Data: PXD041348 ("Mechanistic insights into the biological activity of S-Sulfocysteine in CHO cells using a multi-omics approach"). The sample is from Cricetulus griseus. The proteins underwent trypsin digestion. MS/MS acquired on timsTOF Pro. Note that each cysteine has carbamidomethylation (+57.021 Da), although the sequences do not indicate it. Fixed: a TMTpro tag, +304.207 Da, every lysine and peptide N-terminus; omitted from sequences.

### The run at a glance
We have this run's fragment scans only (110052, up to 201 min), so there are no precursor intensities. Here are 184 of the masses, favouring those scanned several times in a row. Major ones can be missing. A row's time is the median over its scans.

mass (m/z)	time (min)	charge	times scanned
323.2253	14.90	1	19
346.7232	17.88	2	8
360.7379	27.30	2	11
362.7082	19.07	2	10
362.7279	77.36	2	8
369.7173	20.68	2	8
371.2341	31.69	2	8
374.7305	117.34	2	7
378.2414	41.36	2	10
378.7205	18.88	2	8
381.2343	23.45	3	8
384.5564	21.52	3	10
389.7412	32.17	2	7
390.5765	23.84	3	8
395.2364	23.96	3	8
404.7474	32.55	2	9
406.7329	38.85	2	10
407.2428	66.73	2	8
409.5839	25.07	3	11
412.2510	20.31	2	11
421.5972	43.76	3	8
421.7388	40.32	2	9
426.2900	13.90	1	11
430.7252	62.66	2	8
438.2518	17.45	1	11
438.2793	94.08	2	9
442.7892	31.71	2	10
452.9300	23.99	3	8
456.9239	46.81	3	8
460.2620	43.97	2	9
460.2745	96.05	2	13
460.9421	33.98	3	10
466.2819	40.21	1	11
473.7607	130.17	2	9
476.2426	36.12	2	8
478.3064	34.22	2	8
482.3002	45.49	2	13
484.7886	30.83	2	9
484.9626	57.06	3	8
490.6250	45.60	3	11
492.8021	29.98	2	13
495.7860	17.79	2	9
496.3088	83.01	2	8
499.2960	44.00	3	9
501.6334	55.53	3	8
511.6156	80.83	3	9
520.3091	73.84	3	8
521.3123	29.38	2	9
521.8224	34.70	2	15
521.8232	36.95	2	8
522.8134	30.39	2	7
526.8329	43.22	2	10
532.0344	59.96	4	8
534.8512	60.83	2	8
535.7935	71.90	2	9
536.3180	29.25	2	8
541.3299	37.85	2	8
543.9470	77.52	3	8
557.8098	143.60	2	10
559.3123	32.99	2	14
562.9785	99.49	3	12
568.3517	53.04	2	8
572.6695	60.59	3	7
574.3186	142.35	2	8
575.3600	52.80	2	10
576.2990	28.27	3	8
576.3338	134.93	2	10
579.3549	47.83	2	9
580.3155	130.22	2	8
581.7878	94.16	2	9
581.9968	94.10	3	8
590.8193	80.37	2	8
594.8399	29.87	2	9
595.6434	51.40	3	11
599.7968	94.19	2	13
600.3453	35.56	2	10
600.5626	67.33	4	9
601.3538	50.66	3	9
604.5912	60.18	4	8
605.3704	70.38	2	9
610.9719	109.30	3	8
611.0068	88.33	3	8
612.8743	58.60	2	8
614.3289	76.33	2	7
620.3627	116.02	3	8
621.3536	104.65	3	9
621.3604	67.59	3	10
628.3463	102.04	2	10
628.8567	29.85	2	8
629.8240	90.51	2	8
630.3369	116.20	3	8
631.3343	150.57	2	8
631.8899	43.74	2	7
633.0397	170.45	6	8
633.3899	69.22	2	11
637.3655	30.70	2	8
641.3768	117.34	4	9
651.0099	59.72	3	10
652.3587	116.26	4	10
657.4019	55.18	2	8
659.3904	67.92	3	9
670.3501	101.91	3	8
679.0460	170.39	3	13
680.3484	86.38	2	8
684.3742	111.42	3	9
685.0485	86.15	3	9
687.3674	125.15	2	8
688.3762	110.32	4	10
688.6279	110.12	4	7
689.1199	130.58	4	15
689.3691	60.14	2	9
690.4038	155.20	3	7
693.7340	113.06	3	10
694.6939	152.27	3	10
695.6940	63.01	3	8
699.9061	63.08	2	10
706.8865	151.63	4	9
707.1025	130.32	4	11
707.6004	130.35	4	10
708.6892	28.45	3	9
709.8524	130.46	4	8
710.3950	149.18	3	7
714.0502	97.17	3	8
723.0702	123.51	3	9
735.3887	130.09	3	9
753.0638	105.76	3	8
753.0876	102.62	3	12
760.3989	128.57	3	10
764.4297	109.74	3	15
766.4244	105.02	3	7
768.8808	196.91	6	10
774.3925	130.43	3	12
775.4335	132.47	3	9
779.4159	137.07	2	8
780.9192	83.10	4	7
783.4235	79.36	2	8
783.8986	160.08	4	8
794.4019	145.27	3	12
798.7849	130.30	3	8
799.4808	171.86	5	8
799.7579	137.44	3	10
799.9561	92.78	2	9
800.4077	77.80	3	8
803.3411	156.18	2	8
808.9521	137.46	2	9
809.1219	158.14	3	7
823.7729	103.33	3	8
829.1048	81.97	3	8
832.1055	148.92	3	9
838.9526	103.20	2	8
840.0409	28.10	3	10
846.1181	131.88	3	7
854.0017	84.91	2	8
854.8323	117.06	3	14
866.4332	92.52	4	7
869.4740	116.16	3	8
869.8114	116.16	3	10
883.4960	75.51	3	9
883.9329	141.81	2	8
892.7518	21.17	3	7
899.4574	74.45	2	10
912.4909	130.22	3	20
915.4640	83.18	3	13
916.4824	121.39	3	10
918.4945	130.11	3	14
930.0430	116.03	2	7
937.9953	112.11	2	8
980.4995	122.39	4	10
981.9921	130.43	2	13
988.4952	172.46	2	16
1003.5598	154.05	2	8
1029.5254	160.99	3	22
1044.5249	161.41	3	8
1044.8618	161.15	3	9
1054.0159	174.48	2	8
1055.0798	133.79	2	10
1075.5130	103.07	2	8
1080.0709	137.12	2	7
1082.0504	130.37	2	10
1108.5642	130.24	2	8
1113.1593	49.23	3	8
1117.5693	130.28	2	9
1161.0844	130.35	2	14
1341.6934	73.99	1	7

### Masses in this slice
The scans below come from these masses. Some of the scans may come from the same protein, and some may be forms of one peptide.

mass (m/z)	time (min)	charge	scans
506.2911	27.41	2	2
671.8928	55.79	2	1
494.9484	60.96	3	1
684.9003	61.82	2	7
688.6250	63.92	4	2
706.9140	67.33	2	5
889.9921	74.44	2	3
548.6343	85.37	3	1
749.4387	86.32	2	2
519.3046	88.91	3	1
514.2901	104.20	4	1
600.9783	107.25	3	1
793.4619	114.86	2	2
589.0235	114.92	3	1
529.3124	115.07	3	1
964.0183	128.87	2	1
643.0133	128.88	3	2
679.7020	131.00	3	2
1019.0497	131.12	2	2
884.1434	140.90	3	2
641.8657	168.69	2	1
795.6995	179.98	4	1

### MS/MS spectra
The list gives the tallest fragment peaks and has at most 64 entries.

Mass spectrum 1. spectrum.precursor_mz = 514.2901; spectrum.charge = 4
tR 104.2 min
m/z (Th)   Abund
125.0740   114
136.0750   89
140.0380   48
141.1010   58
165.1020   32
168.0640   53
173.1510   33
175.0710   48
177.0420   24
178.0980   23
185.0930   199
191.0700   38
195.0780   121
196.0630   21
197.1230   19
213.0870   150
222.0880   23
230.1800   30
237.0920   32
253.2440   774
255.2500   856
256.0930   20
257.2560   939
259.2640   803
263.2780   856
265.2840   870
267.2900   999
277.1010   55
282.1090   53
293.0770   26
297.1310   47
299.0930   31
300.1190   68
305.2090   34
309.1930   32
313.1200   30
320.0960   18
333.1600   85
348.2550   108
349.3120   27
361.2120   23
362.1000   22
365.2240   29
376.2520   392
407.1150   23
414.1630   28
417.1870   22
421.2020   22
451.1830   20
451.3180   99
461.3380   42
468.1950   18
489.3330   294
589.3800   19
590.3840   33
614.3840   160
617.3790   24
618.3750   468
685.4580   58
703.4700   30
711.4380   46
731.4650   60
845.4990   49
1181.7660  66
Marked peaks: 451.3180: y1 +K; 614.3840: y2 +Y; 711.4380: y3 +P; 376.2520: b1 +A; 489.3330: b2 +I; 618.3750: b3 +E; 731.4650: b4 +I; 845.4990: b5 +N; 348.2550: a1; 461.3380: a2; 590.3840: a3; 703.4700: a4; 136.0750: immonium Y
Proposed sequence: AIEINPDSAQPYK [99%]
Protein: Hsc70-interacting protein (St13, A0A8C2MK02)

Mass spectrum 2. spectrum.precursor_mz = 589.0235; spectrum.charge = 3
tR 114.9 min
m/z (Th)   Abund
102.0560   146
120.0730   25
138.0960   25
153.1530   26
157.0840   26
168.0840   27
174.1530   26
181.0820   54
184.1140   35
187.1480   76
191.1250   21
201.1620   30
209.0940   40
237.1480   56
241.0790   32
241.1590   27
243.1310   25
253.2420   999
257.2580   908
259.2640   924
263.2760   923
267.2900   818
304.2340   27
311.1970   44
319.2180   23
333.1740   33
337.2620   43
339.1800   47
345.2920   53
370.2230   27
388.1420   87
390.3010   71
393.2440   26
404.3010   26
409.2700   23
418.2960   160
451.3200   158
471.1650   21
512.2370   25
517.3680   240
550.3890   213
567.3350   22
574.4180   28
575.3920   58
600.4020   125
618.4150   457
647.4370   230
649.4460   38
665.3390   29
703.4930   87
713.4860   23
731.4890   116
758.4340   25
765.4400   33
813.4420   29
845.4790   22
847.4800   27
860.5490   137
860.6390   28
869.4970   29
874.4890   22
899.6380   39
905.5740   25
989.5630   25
Marked peaks: 451.3200: y1 +K; 550.3890: y2 +V; 647.4370: y3 +P; 418.2960: b1 +I; 517.3680: b2 +V; 618.4150: b3 +T; 731.4890: b4 +L; 860.5490: b5 +E; 600.4020: b3-18; 713.4860: b4-18; 390.3010: a1; 102.0560: immonium E
Proposed sequence: IVTLEEEPVK [99%]
Protein: Dual E2 ubiquitin-conjugating enzyme/E3 ubiquitin-protein ligase BIRC6 (Birc6, A0A9J7GBH6)

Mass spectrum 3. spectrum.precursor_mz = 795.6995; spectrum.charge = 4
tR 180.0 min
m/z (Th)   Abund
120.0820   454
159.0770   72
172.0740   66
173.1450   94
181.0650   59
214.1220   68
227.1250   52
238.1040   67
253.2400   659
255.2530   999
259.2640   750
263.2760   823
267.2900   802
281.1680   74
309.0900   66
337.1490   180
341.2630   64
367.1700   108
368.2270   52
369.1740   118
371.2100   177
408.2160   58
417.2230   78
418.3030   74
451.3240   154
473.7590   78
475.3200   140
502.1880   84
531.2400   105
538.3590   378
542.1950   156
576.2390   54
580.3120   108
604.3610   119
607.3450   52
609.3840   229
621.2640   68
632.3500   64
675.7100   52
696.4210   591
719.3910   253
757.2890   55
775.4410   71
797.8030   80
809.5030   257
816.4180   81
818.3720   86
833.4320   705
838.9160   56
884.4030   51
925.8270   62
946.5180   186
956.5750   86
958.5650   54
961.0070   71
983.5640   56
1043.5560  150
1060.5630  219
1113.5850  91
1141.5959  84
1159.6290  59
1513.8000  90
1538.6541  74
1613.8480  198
Marked peaks: 451.3240: y1 +K; 538.3590: y2 +S; 609.3840: y3 +A; 696.4210: y4 +S; 418.3030: b1 +L; 475.3200: b2 +G; 604.3610: b3 +E; 719.3910: b4 +D; 1113.5850: b17-17(2+)
Proposed sequence: LGEDEEELSELQLRLLALQSASK [85%]
Protein: Zinc finger C3H1 domain-containing protein isoform X2 (Zfc3h1, A0A9J7F5V8)

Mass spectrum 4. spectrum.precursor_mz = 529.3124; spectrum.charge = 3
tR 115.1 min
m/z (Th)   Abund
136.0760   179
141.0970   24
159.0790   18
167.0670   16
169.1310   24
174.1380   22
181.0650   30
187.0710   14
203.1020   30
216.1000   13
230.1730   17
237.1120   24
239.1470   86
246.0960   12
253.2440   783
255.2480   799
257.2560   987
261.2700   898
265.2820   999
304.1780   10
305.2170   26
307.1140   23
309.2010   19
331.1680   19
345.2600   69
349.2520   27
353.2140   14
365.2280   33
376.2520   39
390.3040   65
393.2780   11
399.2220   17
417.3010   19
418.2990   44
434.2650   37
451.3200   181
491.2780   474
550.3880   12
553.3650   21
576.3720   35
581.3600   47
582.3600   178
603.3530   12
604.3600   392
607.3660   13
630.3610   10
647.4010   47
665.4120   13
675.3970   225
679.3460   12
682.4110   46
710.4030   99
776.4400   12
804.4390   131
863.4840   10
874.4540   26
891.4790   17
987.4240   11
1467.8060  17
Marked peaks: 451.3200: y1 +K; 582.3600: y2 +M; 675.3970: b3 +QEL; 804.4390: b4 +E; 891.4790: b5 +S; 874.4540: b5-17; 647.4010: a3; 863.4840: a5; 305.2170: whole tag
Proposed sequence: QELESLMK [90%]
Protein: Leucine zipper putative tumor suppressor 1 (Lzts1, G3H6W2)

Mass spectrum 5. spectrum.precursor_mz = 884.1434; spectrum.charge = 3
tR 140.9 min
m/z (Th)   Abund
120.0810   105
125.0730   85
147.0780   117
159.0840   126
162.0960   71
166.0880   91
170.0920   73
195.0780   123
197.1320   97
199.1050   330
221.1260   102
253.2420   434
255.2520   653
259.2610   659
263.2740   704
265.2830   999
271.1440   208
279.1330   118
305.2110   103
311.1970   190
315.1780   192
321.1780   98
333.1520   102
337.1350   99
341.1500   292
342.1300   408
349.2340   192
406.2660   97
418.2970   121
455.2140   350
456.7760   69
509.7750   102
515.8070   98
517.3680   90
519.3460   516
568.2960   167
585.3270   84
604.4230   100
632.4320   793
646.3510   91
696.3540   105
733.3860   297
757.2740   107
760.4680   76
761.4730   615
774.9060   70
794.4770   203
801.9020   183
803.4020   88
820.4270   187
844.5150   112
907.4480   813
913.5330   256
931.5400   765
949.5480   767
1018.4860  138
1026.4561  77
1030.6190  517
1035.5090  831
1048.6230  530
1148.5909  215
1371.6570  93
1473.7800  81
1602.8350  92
Marked peaks: 646.3510: y5; 733.3860: y6 +S; 907.4480: y8 +SS; 1035.5090: y9 +Q; 1148.5909: y10 +I; 801.9020: y14(2+); 406.2660: b1 +T; 519.3460: b2 +L; 632.4320: b3 +I; 761.4730: b4 +E; 949.5480: b6 +TS; 1048.6230: b7 +V; 1018.4860: y9-17; 844.5150: b5-18; 931.5400: b6-18; 1030.6190: b7-18; 342.1300: int. PED; 455.2140: int. PEDL; 568.2960: int. PEDLI; 696.3540: int. PEDLIQ
Proposed sequence: TLIETSVPEDLIQSSSTEQLR [99%]
Protein: Dual E2 ubiquitin-conjugating enzyme/E3 ubiquitin-protein ligase BIRC6 (Birc6, A0A9J7GBH6)

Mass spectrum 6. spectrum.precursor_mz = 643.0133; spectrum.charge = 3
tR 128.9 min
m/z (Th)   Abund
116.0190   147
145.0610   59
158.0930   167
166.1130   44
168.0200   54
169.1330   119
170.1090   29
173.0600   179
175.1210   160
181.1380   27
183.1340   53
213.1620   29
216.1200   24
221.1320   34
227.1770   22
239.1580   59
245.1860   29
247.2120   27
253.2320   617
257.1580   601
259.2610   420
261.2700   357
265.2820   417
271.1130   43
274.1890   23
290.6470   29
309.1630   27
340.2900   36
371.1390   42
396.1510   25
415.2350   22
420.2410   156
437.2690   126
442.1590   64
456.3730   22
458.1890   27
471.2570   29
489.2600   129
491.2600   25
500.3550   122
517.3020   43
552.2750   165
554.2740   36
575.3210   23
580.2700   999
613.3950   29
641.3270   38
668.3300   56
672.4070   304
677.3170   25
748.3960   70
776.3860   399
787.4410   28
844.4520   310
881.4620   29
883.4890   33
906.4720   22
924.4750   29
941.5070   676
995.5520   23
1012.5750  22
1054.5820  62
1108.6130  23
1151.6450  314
Marked peaks: 175.1210: y1 +R; 274.1890: y2 +V; 500.3550: y4 +LL; 672.4070: y6 +GD; 787.4410: y7 +D; 844.4520: y8 +G; 941.5070: y9 +P; 471.2570: y9(2+); 1054.5820: y10 +L; 1151.6450: y11 +P; 420.2410: b1 +D; 580.2700: b2 +C; 677.3170: b3 +P; 776.3860: b4 +V; 158.0930: y1-17; 257.1580: y2-17; 924.4750: y9-17; 552.2750: a2; 748.3960: a4; 213.1620: int. LV; 227.1770: int. LL; 442.1590: int. PGDGD
Proposed sequence: DCPVPLPGDGDLLVR [99%]
Protein: 15-oxoprostaglandin 13-reductase (Ptgr3, A0A8C2N5X5)

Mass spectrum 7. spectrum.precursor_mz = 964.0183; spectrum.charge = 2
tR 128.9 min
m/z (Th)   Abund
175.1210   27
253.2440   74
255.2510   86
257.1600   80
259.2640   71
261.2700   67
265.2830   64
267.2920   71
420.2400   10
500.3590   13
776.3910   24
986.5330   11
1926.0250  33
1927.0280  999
The same neutral mass as scan 6, at another charge and at about the same time. The peaks in common include that scan's b1, b4, y1 and y4.
Marked peaks: 175.1210: y1 +R; 500.3590: y4 +LLV; 420.2400: b1 +D; 776.3910: b4 +CPV; 986.5330: b6 +PL; 257.1600: y2-17; 1927.0280: p
Proposed sequence: DCPVPLPGDGDLLVR [90%]
Protein: 15-oxoprostaglandin 13-reductase (Ptgr3, A0A8C2N5X5)

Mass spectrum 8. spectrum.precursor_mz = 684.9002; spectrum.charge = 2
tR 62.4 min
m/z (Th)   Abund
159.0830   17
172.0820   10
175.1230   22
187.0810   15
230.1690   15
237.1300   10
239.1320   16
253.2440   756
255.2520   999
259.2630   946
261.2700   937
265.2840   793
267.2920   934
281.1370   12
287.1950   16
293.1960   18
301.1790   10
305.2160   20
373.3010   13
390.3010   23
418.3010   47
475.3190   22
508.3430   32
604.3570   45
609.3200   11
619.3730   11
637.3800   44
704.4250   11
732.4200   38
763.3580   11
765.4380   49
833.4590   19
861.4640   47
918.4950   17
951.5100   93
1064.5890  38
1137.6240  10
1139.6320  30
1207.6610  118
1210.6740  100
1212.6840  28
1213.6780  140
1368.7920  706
Marked peaks: 508.3430: y2 +GK; 637.3800: y3 +E; 765.4380: y4 +Q; 951.5100: y6 +GE; 418.3010: b1 +L; 475.3190: b2 +G; 604.3570: b3 +E; 732.4200: b4 +Q; 861.4640: b5 +E; 918.4950: b6 +G; 619.3730: y3-18; 390.3010: a1; 704.4250: a4; 1368.7920: p; 305.2160: whole tag
Proposed sequence: LGEQEGK [90%]
Protein: Importin subunit alpha-7 isoform X1 (Kpna6, A0A9J7JFG3)

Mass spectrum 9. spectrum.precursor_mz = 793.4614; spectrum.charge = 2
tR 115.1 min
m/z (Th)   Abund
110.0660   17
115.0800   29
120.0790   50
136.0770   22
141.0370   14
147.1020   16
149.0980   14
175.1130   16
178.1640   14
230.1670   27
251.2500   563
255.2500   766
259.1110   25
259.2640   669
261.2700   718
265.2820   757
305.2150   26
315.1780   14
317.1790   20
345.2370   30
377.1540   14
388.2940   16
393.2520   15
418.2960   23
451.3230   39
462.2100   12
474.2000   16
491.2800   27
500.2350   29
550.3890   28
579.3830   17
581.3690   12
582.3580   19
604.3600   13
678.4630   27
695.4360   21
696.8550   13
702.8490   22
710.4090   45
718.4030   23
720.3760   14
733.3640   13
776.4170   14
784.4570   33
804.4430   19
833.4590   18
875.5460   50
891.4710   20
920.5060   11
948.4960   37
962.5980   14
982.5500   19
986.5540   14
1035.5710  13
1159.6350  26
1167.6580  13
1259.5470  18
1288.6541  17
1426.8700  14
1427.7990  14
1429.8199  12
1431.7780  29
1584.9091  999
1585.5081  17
The same neutral mass as scan 4, at another charge and at about the same time. Shared peaks include scan 4's b4, b5, y1 and y2.
Marked peaks: 451.3230: y1 +K; 582.3580: y2 +M; 695.4360: y3 +L; 804.4430: b4; 891.4710: b5 +S; 986.5540: b6-18; 784.4570: p-18(2+); 305.2150: whole tag
Proposed sequence: QELESLMK [90%]
Protein: Leucine zipper putative tumor suppressor 1 (Lzts1, G3H6W2)

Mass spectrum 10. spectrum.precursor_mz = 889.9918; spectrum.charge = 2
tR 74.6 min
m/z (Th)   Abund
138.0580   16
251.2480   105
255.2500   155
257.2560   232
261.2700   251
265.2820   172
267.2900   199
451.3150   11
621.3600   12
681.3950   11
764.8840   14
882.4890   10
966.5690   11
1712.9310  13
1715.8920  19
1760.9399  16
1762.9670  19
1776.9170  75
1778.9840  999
Marked peaks: 451.3150: y1 +K; 621.3600: b3 +TNT; 1778.9840: p
Proposed sequence: TNTYTSQDLK [55%]
Protein: Nucleotide exchange factor SIL1 (Sil1, A0A9J7FE92), if the peptide is right

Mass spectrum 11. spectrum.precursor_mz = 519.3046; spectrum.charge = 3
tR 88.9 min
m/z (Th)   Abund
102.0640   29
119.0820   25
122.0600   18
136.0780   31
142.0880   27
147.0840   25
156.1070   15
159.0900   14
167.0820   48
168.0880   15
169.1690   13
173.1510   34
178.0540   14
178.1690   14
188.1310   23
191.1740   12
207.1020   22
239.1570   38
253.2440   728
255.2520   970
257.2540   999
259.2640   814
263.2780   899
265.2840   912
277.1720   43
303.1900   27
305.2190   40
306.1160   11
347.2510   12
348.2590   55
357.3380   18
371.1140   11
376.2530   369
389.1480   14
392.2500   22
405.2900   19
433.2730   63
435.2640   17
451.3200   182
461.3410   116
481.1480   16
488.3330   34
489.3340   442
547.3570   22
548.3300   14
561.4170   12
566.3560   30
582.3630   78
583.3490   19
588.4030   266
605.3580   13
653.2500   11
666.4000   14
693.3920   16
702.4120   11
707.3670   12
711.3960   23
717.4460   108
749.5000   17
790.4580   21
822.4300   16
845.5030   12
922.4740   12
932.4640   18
Marked peaks: 451.3200: y1 +K; 711.3960: y3 +ME; 376.2530: b1 +A; 489.3340: b2 +L; 588.4030: b3 +V; 717.4460: b4 +E; 845.5030: b5 +Q; 693.3920: y3-18; 822.4300: y4-17; 348.2590: a1; 461.3410: a2; 389.1480: int. EQM
Proposed sequence: ALVEQMEK [95%]
Protein: Dual E2 ubiquitin-conjugating enzyme/E3 ubiquitin-protein ligase BIRC6 (Birc6, A0A9J7GBH6)

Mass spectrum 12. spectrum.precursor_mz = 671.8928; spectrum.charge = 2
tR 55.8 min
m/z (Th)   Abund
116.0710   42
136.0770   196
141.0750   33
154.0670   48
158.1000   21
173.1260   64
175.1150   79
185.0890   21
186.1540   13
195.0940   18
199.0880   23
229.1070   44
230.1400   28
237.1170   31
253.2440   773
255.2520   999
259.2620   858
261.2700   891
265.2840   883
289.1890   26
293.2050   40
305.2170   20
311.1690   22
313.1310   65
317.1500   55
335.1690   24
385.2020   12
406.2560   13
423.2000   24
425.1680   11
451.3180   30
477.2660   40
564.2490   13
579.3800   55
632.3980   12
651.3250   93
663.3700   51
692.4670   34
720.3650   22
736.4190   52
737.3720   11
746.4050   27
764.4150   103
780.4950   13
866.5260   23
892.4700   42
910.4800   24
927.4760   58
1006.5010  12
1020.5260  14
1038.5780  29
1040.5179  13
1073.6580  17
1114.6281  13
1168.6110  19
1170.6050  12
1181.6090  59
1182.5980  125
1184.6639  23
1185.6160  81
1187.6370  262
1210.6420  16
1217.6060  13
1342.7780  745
Marked peaks: 451.3180: y1 +K; 579.3800: y2 +Q; 692.4670: y3 +I; 866.5260: y5 +SS; 477.2660: b2 +GD; 651.3250: b4 +SS; 764.4150: b5 +I; 892.4700: b6 +Q; 746.4050: b5-18; 736.4190: a5; 663.3700: p-17(2+); 1342.7780: p; 305.2170: whole tag
Proposed sequence: GDSSIQK [90%]
Protein: Tyrosine-protein phosphatase non-receptor type (Ptpn2, A0A9J7FEZ5)

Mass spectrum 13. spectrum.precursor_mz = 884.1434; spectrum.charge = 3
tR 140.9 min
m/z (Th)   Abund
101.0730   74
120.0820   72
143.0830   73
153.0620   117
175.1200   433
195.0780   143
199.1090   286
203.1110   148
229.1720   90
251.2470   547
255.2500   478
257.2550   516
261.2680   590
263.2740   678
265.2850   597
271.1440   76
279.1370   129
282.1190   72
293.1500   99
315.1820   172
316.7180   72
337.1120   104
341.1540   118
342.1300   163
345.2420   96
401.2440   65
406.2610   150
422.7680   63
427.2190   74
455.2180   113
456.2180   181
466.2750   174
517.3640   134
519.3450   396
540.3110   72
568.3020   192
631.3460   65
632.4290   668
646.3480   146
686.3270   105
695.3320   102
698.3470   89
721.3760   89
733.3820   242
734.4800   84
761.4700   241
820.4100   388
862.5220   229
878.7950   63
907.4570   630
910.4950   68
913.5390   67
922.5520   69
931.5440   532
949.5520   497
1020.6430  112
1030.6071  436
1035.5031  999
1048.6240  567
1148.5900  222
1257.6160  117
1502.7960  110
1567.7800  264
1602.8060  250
Same precursor as scan 5 and at about the same time. Recurring here: that scan's b4, b6, b7, y5, y6, y8, y9 and y10.
Marked peaks: 175.1200: y1 +R; 646.3480: y5; 733.3820: y6 +S; 820.4100: y7 +S; 907.4570: y8 +S; 1035.5031: y9 +Q; 1148.5900: y10 +I; 631.3460: y11(2+) +L; 1602.8060: y14 +PED; 406.2610: b1 +T; 519.3450: b2 +L; 632.4290: b3 +I; 761.4700: b4 +E; 862.5220: b5 +T; 949.5520: b6 +S; 1048.6240: b7 +V; 931.5440: b6-18; 1030.6071: b7-18; 342.1300: int. PED
Proposed sequence: TLIETSVPEDLIQSSSTEQLR [99%]
Protein: Dual E2 ubiquitin-conjugating enzyme/E3 ubiquitin-protein ligase BIRC6 (Birc6, A0A9J7GBH6)

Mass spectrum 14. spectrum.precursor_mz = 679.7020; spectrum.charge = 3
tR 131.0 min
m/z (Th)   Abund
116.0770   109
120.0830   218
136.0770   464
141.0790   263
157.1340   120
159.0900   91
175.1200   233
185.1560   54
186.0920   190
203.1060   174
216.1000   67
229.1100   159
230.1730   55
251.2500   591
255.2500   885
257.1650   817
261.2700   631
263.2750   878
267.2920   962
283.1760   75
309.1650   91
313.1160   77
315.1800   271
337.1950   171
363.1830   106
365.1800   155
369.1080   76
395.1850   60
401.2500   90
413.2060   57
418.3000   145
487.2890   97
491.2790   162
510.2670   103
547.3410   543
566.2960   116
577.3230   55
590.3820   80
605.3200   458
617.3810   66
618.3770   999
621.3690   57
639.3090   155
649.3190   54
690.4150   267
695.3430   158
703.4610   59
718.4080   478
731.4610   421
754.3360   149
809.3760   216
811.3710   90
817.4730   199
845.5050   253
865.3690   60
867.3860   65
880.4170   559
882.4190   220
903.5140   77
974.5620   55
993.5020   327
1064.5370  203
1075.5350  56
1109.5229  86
Marked peaks: 175.1200: y1 +R; 566.2960: y4 +YEV; 695.3430: y5 +E; 809.3760: y6 +N; 880.4170: y7 +A; 993.5020: y8 +I; 1064.5370: y9 +A; 418.3000: b1 +I; 547.3410: b2 +E; 618.3770: b3 +A; 731.4610: b4 +I; 845.5050: b5 +N; 257.1650: y2-17; 590.3820: a3; 136.0770: immonium Y
Proposed sequence: IEAINQAIANEYEVR [99%]
Protein: Protein FAM98A isoform X2 (Fam98a, A0A9J7GFW7)

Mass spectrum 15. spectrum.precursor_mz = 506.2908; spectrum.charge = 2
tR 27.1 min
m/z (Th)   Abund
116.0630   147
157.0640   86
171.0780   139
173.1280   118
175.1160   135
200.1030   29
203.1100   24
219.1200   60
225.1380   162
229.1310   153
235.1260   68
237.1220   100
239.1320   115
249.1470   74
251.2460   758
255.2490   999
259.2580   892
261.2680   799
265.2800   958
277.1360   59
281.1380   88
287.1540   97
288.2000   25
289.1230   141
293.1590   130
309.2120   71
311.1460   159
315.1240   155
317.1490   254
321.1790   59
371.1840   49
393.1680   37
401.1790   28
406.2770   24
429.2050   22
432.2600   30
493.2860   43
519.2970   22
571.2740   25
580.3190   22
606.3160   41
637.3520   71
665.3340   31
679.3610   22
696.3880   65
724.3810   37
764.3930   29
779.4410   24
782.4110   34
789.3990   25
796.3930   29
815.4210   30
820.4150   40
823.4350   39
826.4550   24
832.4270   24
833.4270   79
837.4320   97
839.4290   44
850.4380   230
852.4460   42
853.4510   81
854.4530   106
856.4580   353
Marked peaks: 175.1160: y1 +R; 288.2000: y2 +I; 432.2600: y4 +GS; 519.2970: y5 +S; 606.3160: y6 +S; 493.2860: b2 +TS; 580.3190: b3 +S; 637.3520: b4 +G; 724.3810: b5 +S
Proposed sequence: TSSGSIR [85%]
Protein: Protein FAM98A isoform X2 (Fam98a, A0A9J7GFW7)

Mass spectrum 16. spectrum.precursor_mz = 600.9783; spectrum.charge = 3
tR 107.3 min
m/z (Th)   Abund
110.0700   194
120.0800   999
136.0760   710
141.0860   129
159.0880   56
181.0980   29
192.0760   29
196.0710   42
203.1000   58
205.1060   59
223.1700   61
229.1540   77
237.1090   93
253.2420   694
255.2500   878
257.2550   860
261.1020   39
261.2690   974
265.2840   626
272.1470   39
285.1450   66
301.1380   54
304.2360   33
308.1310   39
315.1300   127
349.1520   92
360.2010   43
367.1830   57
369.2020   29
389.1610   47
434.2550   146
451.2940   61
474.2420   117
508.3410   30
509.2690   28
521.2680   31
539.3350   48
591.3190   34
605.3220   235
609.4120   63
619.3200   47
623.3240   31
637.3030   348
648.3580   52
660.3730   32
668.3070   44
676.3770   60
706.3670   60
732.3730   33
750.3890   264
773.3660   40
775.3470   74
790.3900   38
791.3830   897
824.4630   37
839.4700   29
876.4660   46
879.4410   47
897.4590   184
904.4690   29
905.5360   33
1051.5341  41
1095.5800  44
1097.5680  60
Marked peaks: 360.2010: y3 +ANR; 474.2420: y4 +N; 637.3030: y5 +Y; 750.3890: y6 +L; 897.4590: y7 +F; 434.2550: b1 +E; 605.3220: b3 +NG; 791.3830: b5 +AD; 904.4690: b6 +I; 1051.5341: b7 +F; 367.1830: y6-17(2+); 773.3660: b5-18; 349.1520: int. YNA; 120.0800: immonium F; 136.0760: immonium Y
Proposed sequence: ENGADIFLYNANR [99%]
Protein: Dual E2 ubiquitin-conjugating enzyme/E3 ubiquitin-protein ligase BIRC6 (Birc6, A0A9J7GBH6)

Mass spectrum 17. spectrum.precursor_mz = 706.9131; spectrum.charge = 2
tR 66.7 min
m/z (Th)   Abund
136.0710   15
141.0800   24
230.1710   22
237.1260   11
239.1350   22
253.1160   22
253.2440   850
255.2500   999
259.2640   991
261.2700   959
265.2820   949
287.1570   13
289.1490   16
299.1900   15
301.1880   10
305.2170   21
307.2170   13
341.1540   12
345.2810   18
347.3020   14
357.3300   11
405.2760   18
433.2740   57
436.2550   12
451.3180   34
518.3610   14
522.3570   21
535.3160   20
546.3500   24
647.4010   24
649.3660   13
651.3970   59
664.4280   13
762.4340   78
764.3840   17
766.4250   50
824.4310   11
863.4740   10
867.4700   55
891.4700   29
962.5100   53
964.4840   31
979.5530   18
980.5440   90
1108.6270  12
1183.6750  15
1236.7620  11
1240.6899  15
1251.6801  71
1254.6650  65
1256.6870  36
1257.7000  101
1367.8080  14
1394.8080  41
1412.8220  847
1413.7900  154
Marked peaks: 451.3180: y1 +K; 522.3570: y2 +A; 651.3970: y3 +E; 766.4250: y4 +D; 867.4700: y5 +T; 980.5440: y6 +L; 433.2740: b1 +Q; 546.3500: b2 +L; 647.4010: b3 +T; 762.4340: b4 +D; 891.4700: b5 +E; 962.5100: b6 +A; 405.2760: a1; 518.3610: a2; 863.4740: a5; 1412.8220: p
Proposed sequence: QLTDEAK [90%]
Protein: Copper homeostasis protein cutC homolog (Cutc, A0A8C2M2K6)

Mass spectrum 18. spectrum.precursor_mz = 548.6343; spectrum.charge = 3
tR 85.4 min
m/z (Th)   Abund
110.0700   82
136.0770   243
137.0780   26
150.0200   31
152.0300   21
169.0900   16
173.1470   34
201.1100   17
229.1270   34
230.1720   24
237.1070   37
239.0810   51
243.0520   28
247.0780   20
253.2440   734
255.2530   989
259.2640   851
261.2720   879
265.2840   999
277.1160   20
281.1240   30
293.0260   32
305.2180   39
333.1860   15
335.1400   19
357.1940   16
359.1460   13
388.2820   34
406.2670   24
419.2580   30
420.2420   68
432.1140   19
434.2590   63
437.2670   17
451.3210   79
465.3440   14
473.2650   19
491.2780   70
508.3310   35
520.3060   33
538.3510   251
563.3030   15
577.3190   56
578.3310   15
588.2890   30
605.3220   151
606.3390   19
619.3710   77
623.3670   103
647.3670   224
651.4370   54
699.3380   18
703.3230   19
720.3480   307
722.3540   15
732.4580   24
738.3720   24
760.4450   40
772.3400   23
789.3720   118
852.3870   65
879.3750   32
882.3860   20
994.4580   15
Marked peaks: 451.3210: y1 +K; 538.3510: y2 +S; 651.4370: y3 +L; 577.3190: y7(2+); 434.2590: b1 +E; 491.2780: b2 +G; 605.3220: b3 +N; 720.3480: b4 +D; 473.2650: b2-18; 588.2890: b3-17; 703.3230: b4-17; 406.2670: a1
Proposed sequence: EGNDCLLSK [90%]
Protein: Dual E2 ubiquitin-conjugating enzyme/E3 ubiquitin-protein ligase BIRC6 (Birc6, A0A9J7GBH6)

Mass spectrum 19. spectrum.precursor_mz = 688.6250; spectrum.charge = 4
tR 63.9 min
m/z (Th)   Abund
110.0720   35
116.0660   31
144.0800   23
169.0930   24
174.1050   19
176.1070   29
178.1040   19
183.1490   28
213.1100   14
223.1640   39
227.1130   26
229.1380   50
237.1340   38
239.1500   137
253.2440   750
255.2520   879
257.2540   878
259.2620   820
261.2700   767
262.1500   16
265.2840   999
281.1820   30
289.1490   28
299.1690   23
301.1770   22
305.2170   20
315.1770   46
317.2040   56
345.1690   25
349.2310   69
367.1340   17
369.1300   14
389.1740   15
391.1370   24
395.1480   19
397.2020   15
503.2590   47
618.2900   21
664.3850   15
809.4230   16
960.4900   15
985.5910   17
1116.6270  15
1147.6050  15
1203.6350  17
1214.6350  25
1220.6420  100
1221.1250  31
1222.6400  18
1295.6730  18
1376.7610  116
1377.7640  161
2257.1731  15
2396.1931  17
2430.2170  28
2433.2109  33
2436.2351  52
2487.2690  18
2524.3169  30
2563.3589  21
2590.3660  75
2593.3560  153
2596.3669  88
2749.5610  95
Marked peaks: 503.2590: y4; 618.2900: y5 +D; 305.2170: whole tag
Proposed sequence: FKEGAETENSKDEQAR [60%]
Protein: Nucleotide exchange factor SIL1 (Sil1, A0A9J7FE92), if the peptide is right

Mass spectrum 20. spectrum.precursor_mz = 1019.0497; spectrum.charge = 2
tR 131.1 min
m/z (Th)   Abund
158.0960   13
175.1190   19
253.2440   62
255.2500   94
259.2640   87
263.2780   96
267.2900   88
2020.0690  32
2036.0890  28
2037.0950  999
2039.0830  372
Marked peaks: 175.1190: y1 +R; 2037.0950: p
Proposed sequence: IEAINQAIANEYEVR [60%]
Protein: Protein FAM98A isoform X2 (Fam98a, A0A9J7GFW7), if the peptide is right

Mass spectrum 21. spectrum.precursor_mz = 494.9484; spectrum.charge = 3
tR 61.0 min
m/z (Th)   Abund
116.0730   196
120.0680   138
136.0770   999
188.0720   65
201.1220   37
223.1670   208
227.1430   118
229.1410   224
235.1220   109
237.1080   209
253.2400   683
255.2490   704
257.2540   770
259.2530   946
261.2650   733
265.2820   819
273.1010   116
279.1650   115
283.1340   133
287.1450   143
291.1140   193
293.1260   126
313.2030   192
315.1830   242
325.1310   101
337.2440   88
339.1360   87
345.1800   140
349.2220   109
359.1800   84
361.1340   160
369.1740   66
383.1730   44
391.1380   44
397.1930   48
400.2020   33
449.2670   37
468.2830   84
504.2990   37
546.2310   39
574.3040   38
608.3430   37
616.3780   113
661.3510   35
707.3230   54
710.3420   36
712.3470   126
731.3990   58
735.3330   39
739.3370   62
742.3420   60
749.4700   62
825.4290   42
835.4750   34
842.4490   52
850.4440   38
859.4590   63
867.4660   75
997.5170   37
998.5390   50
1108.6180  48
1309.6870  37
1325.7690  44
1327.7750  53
Marked peaks: 616.3780: y5; 731.3990: y6 +D; 859.4590: y7 +Q; 468.2830: b1 +Y; 867.4660: b4 +RQD; 1108.6180: b6 +LQ; 842.4490: y7-17; 998.5390: y8-17; 850.4440: b4-17; 136.0770: immonium Y
Proposed sequence: YRQDLQLSR [90%]
Protein: Nucleotide exchange factor SIL1 (Sil1, A0A9J7FE92)

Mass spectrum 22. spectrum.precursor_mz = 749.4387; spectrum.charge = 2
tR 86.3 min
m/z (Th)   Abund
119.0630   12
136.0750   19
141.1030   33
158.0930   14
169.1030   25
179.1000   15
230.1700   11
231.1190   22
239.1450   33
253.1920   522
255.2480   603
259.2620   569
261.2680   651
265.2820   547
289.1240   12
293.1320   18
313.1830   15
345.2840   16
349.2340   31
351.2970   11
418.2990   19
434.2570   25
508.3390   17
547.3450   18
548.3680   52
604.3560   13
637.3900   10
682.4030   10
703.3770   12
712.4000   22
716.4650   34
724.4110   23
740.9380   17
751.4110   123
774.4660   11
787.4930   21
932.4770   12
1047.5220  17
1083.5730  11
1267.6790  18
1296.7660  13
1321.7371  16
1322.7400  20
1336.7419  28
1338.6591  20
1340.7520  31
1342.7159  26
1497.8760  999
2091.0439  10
Marked peaks: 508.3390: y2 +GK; 637.3900: y3 +E; 724.4110: y4 +S; 434.2570: b1 +E; 547.3450: b2 +L; 604.3560: b3 +G; 774.4660: b5 +GL; 740.9380: p-17(2+); 1497.8760: p
Proposed sequence: ELGGLSEGK [90%]
Protein: 15-oxoprostaglandin 13-reductase (Ptgr3, A0A8C2N5X5)

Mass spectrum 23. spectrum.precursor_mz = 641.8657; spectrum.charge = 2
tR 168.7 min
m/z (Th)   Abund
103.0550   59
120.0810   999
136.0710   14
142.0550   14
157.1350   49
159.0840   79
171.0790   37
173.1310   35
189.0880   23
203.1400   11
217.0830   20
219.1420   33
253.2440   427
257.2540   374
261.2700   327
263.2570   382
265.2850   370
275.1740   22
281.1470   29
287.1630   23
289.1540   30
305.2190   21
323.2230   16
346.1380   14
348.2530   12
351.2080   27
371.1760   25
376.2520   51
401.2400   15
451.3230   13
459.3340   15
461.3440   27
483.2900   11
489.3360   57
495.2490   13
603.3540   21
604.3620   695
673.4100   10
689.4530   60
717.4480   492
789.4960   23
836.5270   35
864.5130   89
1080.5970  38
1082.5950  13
Marked peaks: 203.1400: y2 +AI; 376.2520: b1 +A; 489.3360: b2 +I; 604.3620: b3 +D; 717.4480: b4 +L; 864.5130: b5 +F; 1080.5970: b7 +TD; 348.2530: a1; 461.3440: a2; 689.4530: a4; 836.5270: a5; 189.0880: int. TD-28; 217.0830: int. TD; 120.0810: immonium F
Proposed sequence: AIDLFTDAI [98%]
Protein: Hsc70-interacting protein (St13, A0A8C2MK02)

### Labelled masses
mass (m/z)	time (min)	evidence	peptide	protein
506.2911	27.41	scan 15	TSSGSIR	Fam98a
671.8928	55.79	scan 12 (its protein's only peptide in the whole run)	GDSSIQK	Ptpn2 (rests on one peptide)
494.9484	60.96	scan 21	YRQDLQLSR	Sil1
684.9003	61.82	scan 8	LGEQEGK	Kpna6
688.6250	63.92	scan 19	FKEGAETENSKDEQAR (uncertain)	Sil1, if the peptide is right
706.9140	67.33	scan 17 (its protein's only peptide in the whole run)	QLTDEAK	Cutc (rests on one peptide)
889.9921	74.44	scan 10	TNTYTSQDLK (uncertain)	Sil1, if the peptide is right
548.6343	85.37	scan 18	EGNDCLLSK	Birc6
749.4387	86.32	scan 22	ELGGLSEGK	Ptgr3
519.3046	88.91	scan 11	ALVEQMEK	Birc6
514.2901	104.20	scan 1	AIEINPDSAQPYK	St13
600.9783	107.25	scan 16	ENGADIFLYNANR	Birc6
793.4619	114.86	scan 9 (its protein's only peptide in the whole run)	QELESLMK	Lzts1 (rests on one peptide)
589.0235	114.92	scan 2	IVTLEEEPVK	Birc6
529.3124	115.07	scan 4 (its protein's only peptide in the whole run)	QELESLMK	Lzts1 (rests on one peptide)
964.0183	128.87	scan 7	DCPVPLPGDGDLLVR	Ptgr3
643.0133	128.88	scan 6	DCPVPLPGDGDLLVR	Ptgr3
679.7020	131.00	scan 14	IEAINQAIANEYEVR	Fam98a
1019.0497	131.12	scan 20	IEAINQAIANEYEVR (uncertain)	Fam98a, if the peptide is right
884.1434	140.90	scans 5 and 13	TLIETSVPEDLIQSSSTEQLR	Birc6
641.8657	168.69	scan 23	AIDLFTDAI	St13
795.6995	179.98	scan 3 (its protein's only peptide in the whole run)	LGEDEEELSELQLRLLALQSASK	Zfc3h1 (rests on one peptide)

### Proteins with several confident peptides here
- Scans 1 and 23: 2 peptides of Hsc70-interacting protein (St13, A0A8C2MK02). These scans cover residues 132-140 and 173-185 of its 368 residues.
- Scans 2, 5, 11, 13, 16 and 18: 5 peptides of Dual E2 ubiquitin-conjugating enzyme/E3 ubiquitin-protein ligase BIRC6 (Birc6, A0A9J7GBH6). These scans cover residues 847-856, 1383-1391, 2018-2038, 2265-2272 and 2692-2704 of its 4879 residues.
- Scans 6, 7 and 22: 2 peptides of 15-oxoprostaglandin 13-reductase (Ptgr3, A0A8C2N5X5). These scans cover residues 54-68 and 166-174 of its 377 residues.
- Scans 14 and 15: 2 peptides of Protein FAM98A isoform X2 (Fam98a, A0A9J7GFW7). These scans cover residues 227-241 and 304-310 of its 545 residues. Scan 20 may belong here too.